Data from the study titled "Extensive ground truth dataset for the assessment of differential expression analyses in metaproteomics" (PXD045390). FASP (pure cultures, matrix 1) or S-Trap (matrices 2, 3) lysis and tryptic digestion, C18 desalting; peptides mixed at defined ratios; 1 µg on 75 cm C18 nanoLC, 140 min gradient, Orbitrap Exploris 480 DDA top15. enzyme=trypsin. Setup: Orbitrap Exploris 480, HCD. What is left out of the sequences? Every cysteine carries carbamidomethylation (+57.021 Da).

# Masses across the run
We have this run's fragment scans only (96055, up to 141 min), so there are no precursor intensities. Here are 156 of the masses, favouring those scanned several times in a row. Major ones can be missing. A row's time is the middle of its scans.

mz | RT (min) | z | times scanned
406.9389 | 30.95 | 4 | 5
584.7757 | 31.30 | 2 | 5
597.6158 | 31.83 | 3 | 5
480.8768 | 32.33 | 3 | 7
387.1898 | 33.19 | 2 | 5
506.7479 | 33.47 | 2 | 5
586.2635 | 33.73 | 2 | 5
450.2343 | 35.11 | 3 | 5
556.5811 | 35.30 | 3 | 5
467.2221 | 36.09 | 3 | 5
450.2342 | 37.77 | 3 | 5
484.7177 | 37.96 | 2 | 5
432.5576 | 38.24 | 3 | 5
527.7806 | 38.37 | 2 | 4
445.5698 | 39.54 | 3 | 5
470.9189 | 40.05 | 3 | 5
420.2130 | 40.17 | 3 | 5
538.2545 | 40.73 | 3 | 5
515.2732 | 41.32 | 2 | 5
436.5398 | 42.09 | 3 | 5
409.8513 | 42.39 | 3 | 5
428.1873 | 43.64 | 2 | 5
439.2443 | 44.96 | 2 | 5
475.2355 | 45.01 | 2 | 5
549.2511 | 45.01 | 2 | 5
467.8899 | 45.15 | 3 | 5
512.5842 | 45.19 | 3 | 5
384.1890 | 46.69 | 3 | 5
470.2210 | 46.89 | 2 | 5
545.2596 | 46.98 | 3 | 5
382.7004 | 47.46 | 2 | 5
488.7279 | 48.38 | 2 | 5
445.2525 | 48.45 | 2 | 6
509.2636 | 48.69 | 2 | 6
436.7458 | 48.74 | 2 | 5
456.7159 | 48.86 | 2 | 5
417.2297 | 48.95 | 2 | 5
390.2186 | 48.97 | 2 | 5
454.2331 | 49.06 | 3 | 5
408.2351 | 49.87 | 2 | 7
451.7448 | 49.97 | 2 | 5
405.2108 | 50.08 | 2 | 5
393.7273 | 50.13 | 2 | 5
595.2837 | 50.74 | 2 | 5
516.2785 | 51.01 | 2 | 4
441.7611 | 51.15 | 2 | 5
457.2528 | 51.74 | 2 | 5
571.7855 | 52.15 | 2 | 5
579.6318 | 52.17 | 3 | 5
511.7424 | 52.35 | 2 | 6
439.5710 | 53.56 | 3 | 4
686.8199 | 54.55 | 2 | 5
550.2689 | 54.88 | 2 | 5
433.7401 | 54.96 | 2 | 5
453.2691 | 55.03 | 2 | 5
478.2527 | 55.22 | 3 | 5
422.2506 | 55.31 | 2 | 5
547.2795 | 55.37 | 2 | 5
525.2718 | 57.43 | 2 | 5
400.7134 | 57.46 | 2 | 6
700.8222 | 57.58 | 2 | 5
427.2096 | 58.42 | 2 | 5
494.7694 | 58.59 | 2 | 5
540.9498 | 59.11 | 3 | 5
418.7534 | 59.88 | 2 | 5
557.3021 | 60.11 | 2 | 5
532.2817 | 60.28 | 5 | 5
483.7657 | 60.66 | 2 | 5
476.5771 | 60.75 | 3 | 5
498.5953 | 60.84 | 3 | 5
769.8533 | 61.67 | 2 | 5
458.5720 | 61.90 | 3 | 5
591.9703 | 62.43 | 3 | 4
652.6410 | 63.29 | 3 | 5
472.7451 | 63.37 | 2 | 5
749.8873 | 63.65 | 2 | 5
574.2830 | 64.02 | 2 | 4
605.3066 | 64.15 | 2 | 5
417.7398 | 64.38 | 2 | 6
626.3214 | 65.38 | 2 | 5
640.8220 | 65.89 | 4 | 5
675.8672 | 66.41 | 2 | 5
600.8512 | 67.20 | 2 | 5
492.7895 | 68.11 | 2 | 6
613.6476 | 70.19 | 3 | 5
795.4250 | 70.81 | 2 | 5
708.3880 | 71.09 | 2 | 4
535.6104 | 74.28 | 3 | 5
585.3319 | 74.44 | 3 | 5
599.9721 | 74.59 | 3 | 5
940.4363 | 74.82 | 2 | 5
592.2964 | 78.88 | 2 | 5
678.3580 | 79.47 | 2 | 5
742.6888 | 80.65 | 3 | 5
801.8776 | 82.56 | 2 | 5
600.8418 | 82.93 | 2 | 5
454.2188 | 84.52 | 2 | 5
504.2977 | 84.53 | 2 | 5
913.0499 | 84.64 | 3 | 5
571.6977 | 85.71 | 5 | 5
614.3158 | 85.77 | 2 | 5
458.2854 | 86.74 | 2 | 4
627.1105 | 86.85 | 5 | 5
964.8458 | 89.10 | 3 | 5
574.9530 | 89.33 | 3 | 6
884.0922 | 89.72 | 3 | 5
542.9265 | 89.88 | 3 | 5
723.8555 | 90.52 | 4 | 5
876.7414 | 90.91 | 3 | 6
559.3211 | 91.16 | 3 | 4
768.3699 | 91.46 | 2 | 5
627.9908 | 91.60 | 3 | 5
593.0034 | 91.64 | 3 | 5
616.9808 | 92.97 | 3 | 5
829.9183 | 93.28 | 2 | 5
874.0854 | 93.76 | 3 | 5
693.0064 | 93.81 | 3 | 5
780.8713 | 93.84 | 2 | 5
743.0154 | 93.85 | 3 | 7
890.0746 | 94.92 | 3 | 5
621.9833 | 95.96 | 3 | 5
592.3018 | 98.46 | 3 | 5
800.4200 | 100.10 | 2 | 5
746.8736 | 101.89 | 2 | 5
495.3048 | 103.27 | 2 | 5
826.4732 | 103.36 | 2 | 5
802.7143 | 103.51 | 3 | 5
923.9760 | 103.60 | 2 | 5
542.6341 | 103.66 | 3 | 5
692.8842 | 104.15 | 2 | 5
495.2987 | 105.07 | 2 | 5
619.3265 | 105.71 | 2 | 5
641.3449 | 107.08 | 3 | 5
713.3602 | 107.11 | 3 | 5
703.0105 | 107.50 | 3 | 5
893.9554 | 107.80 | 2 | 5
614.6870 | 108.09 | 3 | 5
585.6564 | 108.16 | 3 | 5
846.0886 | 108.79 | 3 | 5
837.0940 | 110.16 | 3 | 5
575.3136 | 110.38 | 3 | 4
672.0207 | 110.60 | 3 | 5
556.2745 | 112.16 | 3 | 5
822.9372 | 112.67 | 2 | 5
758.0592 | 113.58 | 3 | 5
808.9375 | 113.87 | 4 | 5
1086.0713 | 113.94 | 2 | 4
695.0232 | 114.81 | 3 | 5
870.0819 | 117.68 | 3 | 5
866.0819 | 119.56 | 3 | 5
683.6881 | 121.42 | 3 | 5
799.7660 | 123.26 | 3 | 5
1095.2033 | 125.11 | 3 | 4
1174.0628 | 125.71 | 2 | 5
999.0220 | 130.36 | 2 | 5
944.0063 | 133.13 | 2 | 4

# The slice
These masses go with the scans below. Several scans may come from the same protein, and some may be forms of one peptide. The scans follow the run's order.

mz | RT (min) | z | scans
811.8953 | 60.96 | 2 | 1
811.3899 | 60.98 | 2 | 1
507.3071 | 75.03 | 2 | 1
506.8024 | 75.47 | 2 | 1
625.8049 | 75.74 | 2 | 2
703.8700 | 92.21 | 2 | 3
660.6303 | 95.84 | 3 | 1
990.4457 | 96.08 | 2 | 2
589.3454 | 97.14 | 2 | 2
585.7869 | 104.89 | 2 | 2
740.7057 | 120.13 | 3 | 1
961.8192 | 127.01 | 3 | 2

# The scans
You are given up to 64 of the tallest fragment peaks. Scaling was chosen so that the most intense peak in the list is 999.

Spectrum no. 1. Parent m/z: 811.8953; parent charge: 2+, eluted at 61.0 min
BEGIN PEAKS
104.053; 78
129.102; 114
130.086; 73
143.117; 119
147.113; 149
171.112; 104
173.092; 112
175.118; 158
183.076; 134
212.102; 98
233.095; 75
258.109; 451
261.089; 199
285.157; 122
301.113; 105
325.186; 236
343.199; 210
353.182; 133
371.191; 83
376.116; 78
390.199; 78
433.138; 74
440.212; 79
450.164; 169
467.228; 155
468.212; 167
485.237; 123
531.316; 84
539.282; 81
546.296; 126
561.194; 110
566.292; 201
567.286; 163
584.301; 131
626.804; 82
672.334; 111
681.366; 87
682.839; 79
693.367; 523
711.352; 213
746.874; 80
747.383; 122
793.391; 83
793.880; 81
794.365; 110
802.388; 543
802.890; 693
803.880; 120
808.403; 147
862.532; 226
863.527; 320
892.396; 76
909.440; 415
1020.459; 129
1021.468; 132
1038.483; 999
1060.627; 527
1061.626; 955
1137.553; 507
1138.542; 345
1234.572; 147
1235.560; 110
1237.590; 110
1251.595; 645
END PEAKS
Fragment annotation:
y1	147.113
y3	390.199
y4	546.296
y5	693.367
y6	808.403
y7	909.440
y8	1038.483
y9	1137.553
y10	1251.595
y11²⁺	682.839
y12²⁺	711.352
y13²⁺	746.874
b3	258.109
b4	371.191
b5	485.237
b6	584.301
y1-H2O	129.102
y1-NH3	130.086
y8-H2O	1020.459
y8-NH3	1021.468
y10-NH3	1234.572
b2-H2O	183.076
b4-H2O	353.182
b5-H2O	467.228
b5-NH3	468.212
b6-H2O	566.292
a2	173.092
a4	343.199
precursor-H2O²⁺	802.388
precursor-NH3²⁺	802.890
internal GL-CO	143.117
internal GL	171.112
internal GLN	285.157
y13²⁺ M+1	747.383
Potential peptides:
  EAGLNVETDFRNEK isolated at M+1 - 0.99
Source protein: Threonine--tRNA ligase (thrS, Q1MGA7, Rhizobium johnstonii)

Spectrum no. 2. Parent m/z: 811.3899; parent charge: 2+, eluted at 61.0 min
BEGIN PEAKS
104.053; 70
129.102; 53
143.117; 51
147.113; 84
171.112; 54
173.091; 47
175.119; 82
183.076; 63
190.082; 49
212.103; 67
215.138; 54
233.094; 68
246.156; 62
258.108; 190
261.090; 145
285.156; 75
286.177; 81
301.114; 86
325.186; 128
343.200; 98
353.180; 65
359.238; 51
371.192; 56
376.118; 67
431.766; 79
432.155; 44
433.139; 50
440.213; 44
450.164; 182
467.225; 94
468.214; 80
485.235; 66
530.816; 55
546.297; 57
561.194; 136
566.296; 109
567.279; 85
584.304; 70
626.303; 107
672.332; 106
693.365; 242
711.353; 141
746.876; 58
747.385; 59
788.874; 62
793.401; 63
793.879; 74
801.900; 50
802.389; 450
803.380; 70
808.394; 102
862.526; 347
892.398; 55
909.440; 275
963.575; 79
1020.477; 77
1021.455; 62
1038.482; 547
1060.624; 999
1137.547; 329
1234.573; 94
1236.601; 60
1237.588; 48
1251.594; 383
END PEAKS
Fragment annotation:
y1	147.113
y4	546.297
y5	693.365
y6	808.394
y7	909.440
y8	1038.482
y9	1137.547
y10	1251.594
y10²⁺	626.303
y12²⁺	711.353
y13²⁺	746.876
b3	258.108
b4	371.192
b5	485.235
b6	584.304
y1-H2O	129.102
y8-H2O	1020.477
y8-NH3	1021.455
y10-NH3	1234.573
b2-H2O	183.076
b4-H2O	353.180
b5-H2O	467.225
b6-H2O	566.296
b6-NH3	567.279
a2	173.091
a4	343.200
precursor-H2O²⁺	802.389
internal GL-CO	143.117
internal GL	171.112
internal GLN	285.156
y13²⁺ M+1	747.385
Potential peptides:
  EAGLNVETDFRNEK - 0.99
Source protein: Threonine--tRNA ligase (thrS, Q1MGA7, Rhizobium johnstonii)

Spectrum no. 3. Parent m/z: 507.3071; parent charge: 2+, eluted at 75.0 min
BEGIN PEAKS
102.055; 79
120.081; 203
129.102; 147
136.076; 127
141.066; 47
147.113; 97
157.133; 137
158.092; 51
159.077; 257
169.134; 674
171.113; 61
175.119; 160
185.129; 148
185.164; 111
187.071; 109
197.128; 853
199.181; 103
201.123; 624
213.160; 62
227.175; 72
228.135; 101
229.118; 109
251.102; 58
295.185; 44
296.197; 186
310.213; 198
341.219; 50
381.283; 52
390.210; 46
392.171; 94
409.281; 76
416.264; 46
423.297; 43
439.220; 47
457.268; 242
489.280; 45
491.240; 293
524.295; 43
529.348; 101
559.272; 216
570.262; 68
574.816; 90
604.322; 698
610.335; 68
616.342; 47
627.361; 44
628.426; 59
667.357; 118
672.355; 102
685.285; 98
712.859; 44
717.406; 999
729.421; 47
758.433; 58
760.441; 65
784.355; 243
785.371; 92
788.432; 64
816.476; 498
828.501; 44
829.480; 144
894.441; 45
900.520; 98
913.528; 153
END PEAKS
Fragment annotation:
y1	175.119
y3	392.171
y4	491.240
y5	604.322
y6	717.406
y7	816.476
y8	913.528
y8²⁺	457.268
b2	197.128
b3	296.197
b4	409.281
y1-NH3	158.092
a2	169.134
a4	381.283
internal VI-CO	185.164
internal II-CO	199.181
internal VI	213.160
internal II	227.175
internal PVI	310.213
internal PVII	423.297
Potential peptides:
  VPVIIVCGR isolated at M+1 - 0.99
Source protein: Threonine--tRNA ligase (thrS, Q1MGA7, Rhizobium johnstonii)

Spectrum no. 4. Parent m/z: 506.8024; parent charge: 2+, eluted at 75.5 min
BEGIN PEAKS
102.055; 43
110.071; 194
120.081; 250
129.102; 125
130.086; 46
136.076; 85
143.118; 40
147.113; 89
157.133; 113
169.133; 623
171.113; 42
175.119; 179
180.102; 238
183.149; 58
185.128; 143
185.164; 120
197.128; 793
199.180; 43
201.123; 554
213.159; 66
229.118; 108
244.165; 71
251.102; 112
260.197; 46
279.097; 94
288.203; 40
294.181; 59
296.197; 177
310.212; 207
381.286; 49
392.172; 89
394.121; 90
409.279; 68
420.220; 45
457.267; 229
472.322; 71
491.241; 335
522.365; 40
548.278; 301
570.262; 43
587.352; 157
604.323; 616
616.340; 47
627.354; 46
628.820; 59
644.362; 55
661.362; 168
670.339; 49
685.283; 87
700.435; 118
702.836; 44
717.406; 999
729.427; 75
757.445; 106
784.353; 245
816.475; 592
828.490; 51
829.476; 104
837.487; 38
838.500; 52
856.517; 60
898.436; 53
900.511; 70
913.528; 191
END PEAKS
Fragment annotation:
y1	175.119
y3	392.172
y4	491.241
y5	604.323
y6	717.406
y7	816.475
y8	913.528
y8²⁺	457.267
b2	197.128
b3	296.197
b4	409.279
b5	522.365
a2	169.133
a4	381.286
internal VI-CO	185.164
internal VI	213.159
internal PVI	310.212
Potential peptides:
  VPVIIVCGR - 0.99
Source protein: Threonine--tRNA ligase (thrS, Q1MGA7, Rhizobium johnstonii)

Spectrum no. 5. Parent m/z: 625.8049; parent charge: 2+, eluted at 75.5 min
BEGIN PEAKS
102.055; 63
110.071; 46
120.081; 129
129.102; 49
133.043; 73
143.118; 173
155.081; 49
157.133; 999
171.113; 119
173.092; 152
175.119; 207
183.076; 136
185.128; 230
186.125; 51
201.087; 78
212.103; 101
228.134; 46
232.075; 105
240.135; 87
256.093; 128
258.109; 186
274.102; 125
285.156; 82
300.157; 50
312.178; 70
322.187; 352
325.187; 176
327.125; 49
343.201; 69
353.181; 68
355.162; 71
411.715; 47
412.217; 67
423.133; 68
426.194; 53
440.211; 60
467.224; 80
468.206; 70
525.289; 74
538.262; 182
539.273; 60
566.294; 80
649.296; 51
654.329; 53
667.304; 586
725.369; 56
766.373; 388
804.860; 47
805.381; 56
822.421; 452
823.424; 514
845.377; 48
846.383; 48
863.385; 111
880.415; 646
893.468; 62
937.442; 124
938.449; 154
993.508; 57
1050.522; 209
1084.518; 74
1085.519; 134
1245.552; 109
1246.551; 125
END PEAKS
Compared with scan 2, this peptide measures about 371.17 Da lighter. Shared peaks include that scan's b3. Moved by the same mass: scan 2's y5 to 322.187 (y2 here), y7 to 538.262 (y4 here), y8 to 667.304 (y5 here), y9 to 766.373 (y6 here), y10 to 880.415 (y7 here).
Fragment annotation:
y1	175.119
y2	322.187
y4	538.262
y5	667.304
y6	766.373
y7	880.415
y8	993.508
y9	1050.522
b2	201.087
b3	258.109
y5-H2O	649.296
y7-NH3	863.385
b2-H2O	183.076
b4-H2O	353.181
b5-H2O	467.224
b5-NH3	468.206
b6-H2O	566.294
a1	102.055
a2	173.092
internal GL-CO	143.118
internal GL	171.113
internal LN	228.134
internal GLN	285.156
immonium F	120.081
Potential peptides:
  EAGLNVETDFR - 0.99
Source protein: Threonine--tRNA ligase (thrS, Q1MGA7, Rhizobium johnstonii)
Probable co-eluting peptide: AIDGTVACFDPAENVHR/3 at m/z 624.63, with b2 185.128, b3 300.157, y2 312.178, y4 525.289, y5 654.329, y6 725.369, y7 822.421, y8 937.442, y9 1084.518

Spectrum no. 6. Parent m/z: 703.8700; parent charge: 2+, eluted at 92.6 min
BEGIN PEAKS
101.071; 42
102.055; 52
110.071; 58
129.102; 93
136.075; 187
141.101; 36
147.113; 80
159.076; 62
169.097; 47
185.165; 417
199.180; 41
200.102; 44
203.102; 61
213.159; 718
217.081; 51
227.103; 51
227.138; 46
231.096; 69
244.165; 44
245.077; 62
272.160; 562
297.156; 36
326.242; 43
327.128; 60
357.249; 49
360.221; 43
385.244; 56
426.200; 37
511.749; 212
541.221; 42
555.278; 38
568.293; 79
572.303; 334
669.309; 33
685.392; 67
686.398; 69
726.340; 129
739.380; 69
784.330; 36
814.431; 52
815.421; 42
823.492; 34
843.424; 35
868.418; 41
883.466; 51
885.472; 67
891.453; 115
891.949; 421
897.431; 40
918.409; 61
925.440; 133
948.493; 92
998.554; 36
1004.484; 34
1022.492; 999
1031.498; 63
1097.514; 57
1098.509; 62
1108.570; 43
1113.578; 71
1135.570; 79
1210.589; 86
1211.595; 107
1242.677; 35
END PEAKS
Fragment annotation:
y1	147.113
y2	244.165
y7	739.380
y8	868.418
y9	925.440
y10	1022.492
y10²⁺	511.749
y11	1135.570
y11²⁺	568.293
b2	159.076
b3	272.160
b4	385.244
y1-H2O	129.102
y2-NH3	227.138
y8-NH3²⁺	426.200
y10-H2O	1004.484
a4	357.249
immonium E	102.055
immonium Y	136.075
Potential peptides:
  TGILPGEGAFYGPK - 0.99
Source protein: Threonine--tRNA ligase (thrS, Q1MGA7, Rhizobium johnstonii)
Probable co-eluting peptide: VLIPEENAKDLAEIPDNVK/3 at m/z 703.04, with b2 213.159, b3 326.242, y3 360.221, y5 572.303, y7 814.431, y8 885.472, y9 998.554, y10 1113.578

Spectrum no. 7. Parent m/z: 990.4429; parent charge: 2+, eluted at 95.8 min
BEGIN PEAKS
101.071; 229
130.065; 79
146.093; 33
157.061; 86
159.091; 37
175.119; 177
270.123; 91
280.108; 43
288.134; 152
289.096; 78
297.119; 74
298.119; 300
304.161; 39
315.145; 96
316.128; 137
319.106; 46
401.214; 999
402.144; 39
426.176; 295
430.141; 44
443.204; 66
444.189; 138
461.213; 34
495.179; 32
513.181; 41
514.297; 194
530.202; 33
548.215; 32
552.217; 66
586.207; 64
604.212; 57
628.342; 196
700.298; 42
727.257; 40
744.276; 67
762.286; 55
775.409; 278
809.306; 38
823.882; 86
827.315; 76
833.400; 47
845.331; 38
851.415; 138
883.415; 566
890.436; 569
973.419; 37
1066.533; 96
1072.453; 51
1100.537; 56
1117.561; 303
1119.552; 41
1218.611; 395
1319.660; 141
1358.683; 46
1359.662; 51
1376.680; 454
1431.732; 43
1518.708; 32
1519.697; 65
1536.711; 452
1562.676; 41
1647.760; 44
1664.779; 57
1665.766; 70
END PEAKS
Fragment annotation:
y1	175.119
y2	304.161
y3	401.214
y4	514.297
y5	628.342
y6	775.409
y7	890.436
y9	1117.561
y10	1218.611
y11	1319.660
y12	1376.680
y13	1536.711
y14	1664.779
b2	316.128
b3	444.189
b4	604.212
b6	762.286
y9-NH3	1100.537
y12-NH3	1359.662
y13-H2O	1518.708
y14-H2O²⁺	823.882
b2-H2O	298.119
b3-H2O	426.176
b4-H2O	586.207
b6-H2O	744.276
b7-H2O	845.331
b9-H2O	1072.453
a2	288.134
internal QC	289.096
internal WQ	315.145
internal CGT	319.106
immonium Q	101.071
immonium W	159.091
Potential peptides:
  EWQCGTTQVDFNLPER - 0.90
Source protein: Threonine--tRNA ligase (thrS, Q1MGA7, Rhizobium johnstonii)

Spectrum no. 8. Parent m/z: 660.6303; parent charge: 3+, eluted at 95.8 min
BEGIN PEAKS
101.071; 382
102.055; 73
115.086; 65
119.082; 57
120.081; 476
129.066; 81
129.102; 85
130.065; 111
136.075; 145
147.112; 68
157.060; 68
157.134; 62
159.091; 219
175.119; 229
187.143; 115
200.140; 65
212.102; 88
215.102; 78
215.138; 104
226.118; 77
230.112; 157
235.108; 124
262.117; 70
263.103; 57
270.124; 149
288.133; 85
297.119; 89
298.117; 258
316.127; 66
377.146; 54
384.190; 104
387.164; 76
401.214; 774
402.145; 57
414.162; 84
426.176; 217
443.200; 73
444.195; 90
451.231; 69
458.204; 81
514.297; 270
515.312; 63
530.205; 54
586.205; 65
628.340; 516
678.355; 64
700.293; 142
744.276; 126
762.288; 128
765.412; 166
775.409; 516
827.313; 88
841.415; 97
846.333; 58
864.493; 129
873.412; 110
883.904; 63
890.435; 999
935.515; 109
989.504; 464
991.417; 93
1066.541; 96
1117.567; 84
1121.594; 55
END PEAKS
The same neutral mass as scan 7, at another charge and at about the same time. Shared peaks include that scan's b6, y1, y3, y4, y5, y6, y7 and y9.
Fragment annotation:
y1	175.119
y3	401.214
y4	514.297
y5	628.340
y6	775.409
y7	890.435
y8	989.504
y9	1117.567
b2	316.127
b6	762.288
y3-NH3	384.190
y7-NH3	873.412
b2-H2O	298.117
b3-H2O	426.176
b4-H2O	586.205
b6-H2O	744.276
a1	102.055
a2	288.133
internal TQ-H2O	212.102
internal VD	215.102
internal TQ	230.112
internal DF-CO	235.108
internal FN	262.117
internal DF	263.103
internal DFN	377.146
immonium Q	101.071
immonium F	120.081
immonium W	159.091
Potential peptides:
  EWQCGTTQVDFNLPER - 0.90
Source protein: Threonine--tRNA ligase (thrS, Q1MGA7, Rhizobium johnstonii)

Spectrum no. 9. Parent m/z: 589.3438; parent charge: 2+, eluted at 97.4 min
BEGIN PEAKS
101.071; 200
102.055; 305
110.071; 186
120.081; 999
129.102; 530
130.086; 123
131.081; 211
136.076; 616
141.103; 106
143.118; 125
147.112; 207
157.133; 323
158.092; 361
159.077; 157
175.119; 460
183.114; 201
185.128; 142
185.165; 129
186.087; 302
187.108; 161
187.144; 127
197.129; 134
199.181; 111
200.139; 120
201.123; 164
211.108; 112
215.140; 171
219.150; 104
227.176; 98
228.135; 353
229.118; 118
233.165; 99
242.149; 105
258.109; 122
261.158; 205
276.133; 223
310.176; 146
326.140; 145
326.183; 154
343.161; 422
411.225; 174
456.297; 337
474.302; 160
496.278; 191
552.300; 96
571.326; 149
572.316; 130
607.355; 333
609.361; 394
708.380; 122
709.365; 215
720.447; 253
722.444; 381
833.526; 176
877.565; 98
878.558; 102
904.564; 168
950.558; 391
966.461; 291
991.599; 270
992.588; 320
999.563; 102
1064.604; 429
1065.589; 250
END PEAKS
Fragment annotation:
y1	147.112
y2	310.176
y4	496.278
y5	609.361
y6	722.444
y8	950.558
y9	1064.604
b2	228.135
b3	343.161
y1-H2O	129.102
y1-NH3	130.086
b2-NH3	211.108
b5-NH3	552.300
a2	200.139
immonium Y	136.076
Potential peptides:
  INDLILSVYK - 0.99
Source protein: Threonine--tRNA ligase (thrS, Q1MGA7, Rhizobium johnstonii)

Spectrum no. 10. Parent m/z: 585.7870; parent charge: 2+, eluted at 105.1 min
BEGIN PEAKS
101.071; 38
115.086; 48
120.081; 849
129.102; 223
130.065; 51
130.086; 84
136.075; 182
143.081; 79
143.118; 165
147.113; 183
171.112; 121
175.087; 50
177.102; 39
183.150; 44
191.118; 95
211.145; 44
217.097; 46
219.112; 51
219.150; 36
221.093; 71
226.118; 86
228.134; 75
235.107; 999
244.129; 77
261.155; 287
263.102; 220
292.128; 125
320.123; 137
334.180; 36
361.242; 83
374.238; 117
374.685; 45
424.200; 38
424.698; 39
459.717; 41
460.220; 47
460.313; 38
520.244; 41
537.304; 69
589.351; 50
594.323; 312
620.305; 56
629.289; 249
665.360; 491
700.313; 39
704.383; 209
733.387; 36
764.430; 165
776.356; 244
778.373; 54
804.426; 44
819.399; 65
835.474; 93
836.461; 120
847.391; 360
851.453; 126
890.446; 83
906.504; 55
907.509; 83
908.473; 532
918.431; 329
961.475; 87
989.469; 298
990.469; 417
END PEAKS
Fragment annotation:
y1	147.113
y3	361.242
y4	460.313
y5	589.351
y6	704.383
y7	851.453
y8	908.473
b2	263.102
b3	320.123
y1-H2O	129.102
y1-NH3	130.086
a2	235.107
a3	292.128
immonium F	120.081
Potential peptides:
  DFGFDEVTIK - 0.99
Source protein: Threonine--tRNA ligase (thrS, Q1MGA7, Rhizobium johnstonii)
Probable co-eluting peptide: LREDDFAAAVAGYLNK/3 at m/z 584.97, with y2 261.155, y3 374.238, y4 537.304, y5 594.323, b5 629.289, y6 665.360, y7 764.430, b6 776.356, b7 847.391, y9 906.504, b8 918.431, b9 989.469

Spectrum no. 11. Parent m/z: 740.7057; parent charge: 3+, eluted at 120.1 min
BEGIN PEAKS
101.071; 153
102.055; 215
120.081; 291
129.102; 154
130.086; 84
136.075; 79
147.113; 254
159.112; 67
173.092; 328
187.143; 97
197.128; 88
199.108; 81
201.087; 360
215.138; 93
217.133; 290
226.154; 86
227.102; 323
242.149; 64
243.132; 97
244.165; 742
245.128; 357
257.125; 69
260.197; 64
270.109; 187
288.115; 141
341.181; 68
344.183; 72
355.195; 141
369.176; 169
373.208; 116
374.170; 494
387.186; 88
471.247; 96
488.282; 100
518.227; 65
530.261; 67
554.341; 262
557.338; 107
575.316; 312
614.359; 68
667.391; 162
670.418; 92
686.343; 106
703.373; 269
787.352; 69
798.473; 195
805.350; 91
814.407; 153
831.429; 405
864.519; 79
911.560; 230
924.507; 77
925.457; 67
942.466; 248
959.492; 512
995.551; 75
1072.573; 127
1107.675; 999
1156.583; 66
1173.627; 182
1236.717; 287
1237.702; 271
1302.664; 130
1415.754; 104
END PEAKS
Fragment annotation:
y1	147.113
y2	260.197
y4	488.282
y5	575.316
y6	703.373
y7	831.429
y8	959.492
y9	1072.573
y10	1173.627
y11	1302.664
y12	1415.754
b2	201.087
b3	288.115
b4	387.186
b5	518.227
b8	805.350
y1-H2O	129.102
y1-NH3	130.086
y6-NH3	686.343
y7-NH3	814.407
y8-NH3	942.466
y10-NH3	1156.583
b3-H2O	270.109
b4-H2O	369.176
b8-H2O	787.352
a2	173.092
internal LET	344.183
immonium Q	101.071
immonium E	102.055
Potential peptides:
  AESVMMGVLETIQQQSNNIK - 0.99
Source protein: Threonine--tRNA ligase (thrS, Q1MGA7, Rhizobium johnstonii)

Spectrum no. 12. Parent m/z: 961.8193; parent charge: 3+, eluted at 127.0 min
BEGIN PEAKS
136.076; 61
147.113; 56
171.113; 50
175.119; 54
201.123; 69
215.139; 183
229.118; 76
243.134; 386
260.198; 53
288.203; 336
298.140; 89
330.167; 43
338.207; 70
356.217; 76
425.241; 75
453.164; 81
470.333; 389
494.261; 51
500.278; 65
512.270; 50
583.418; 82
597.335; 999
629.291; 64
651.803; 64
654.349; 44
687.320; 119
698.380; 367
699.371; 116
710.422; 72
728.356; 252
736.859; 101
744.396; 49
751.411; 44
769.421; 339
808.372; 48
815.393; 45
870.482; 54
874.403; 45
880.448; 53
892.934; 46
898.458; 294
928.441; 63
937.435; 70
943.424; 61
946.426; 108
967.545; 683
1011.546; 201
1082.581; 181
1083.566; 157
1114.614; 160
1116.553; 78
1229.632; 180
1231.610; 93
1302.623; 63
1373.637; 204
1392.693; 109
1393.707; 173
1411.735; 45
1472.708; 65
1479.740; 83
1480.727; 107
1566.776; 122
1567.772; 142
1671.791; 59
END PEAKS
Fragment annotation:
y1	175.119
y2	288.203
y4	500.278
y5	597.335
y6	698.380
y7	769.421
y8	898.458
y9	1011.546
y10	1082.581
y13	1411.735
b2	171.113
b6	629.291
b7	728.356
b8	815.393
b9	946.426
b11	1116.553
b13	1302.623
b14	1373.637
b15	1472.708
y7-H2O	751.411
y8-H2O	880.448
y13-H2O	1393.707
internal SL	201.123
internal LD	229.118
internal ESL	330.167
Potential peptides:
  LGSQDQVSMGLDAAVESLALEATPPDIR - 0.99
Source protein: Threonine--tRNA ligase (thrS, Q1MGA7, Rhizobium johnstonii)
Probable co-eluting peptide: ELLSSYDFPGDDIPIIK/2 at m/z 961.49, with y1 147.113, b2 243.134, y2 260.198, b3 356.217, y4 470.333, y5 583.418, b7 808.372, y9 967.545, y10 1114.614, y11 1229.632, y13 1479.740, y14 1566.776

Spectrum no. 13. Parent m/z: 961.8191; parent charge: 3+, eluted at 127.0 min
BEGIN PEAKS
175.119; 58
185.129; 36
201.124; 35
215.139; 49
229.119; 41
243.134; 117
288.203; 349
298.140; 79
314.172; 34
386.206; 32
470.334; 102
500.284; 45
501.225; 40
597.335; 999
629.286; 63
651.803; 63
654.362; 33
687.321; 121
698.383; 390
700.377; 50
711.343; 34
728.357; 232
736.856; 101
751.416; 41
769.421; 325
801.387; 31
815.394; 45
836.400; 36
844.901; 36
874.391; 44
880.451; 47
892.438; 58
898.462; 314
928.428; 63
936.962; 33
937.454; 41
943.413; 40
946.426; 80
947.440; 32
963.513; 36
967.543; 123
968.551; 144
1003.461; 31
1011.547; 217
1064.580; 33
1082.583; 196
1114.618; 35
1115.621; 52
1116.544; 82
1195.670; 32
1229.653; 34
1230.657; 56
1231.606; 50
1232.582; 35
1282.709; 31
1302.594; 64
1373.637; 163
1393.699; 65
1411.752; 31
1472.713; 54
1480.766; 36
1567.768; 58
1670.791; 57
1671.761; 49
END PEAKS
Same precursor as scan 12 and at about the same time. Recurring here: scan 12's y4, y5, y6, y7, y8, y9, y10 and y13.
Fragment annotation:
y1	175.119
y2	288.203
y4	500.284
y5	597.335
y6	698.383
y7	769.421
y8	898.462
y9	1011.547
y10	1082.583
y11	1195.670
y12	1282.709
y13	1411.752
b4	386.206
b5	501.225
b6	629.286
b7	728.357
b8	815.394
b9	946.426
b10	1003.461
b11	1116.544
b13	1302.594
b14	1373.637
b15	1472.713
y7-H2O	751.416
y8-H2O	880.451
y10-H2O	1064.580
b7-NH3	711.343
b9-H2O	928.428
b17-H2O	1670.791
b17-NH3	1671.761
internal LA	185.129
internal SL	201.124
internal LE-CO	215.139
internal LD	229.119
internal LE	243.134
internal ALE	314.172
Potential peptides:
  LGSQDQVSMGLDAAVESLALEATPPDIR - 0.99
Source protein: Threonine--tRNA ligase (thrS, Q1MGA7, Rhizobium johnstonii)

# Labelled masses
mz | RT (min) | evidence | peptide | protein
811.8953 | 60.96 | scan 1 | EAGLNVETDFRNEK isolated at M+1 | thrS
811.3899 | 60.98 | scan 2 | EAGLNVETDFRNEK | thrS
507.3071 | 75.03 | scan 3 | VPVIIVCGR isolated at M+1 | thrS
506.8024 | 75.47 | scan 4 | VPVIIVCGR | thrS
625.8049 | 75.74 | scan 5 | EAGLNVETDFR | thrS
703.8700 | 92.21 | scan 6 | TGILPGEGAFYGPK | thrS
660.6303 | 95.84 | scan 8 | EWQCGTTQVDFNLPER | thrS
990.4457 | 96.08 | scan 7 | EWQCGTTQVDFNLPER | thrS
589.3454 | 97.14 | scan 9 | INDLILSVYK | thrS
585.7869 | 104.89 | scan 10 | DFGFDEVTIK | thrS
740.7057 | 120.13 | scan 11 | AESVMMGVLETIQQQSNNIK | thrS
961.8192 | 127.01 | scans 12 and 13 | LGSQDQVSMGLDAAVESLALEATPPDIR | thrS

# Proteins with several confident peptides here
- Scans 1, 2, 3, 4, 5, 6, 7, 8, 9, 10, 11, 12 and 13: 9 peptides of Threonine--tRNA ligase (thrS, Q1MGA7, Rhizobium johnstonii). These scans cover residues 407-426, 444-477, 489-504, 576-589, 602-610 and 623-650 of its 661 residues.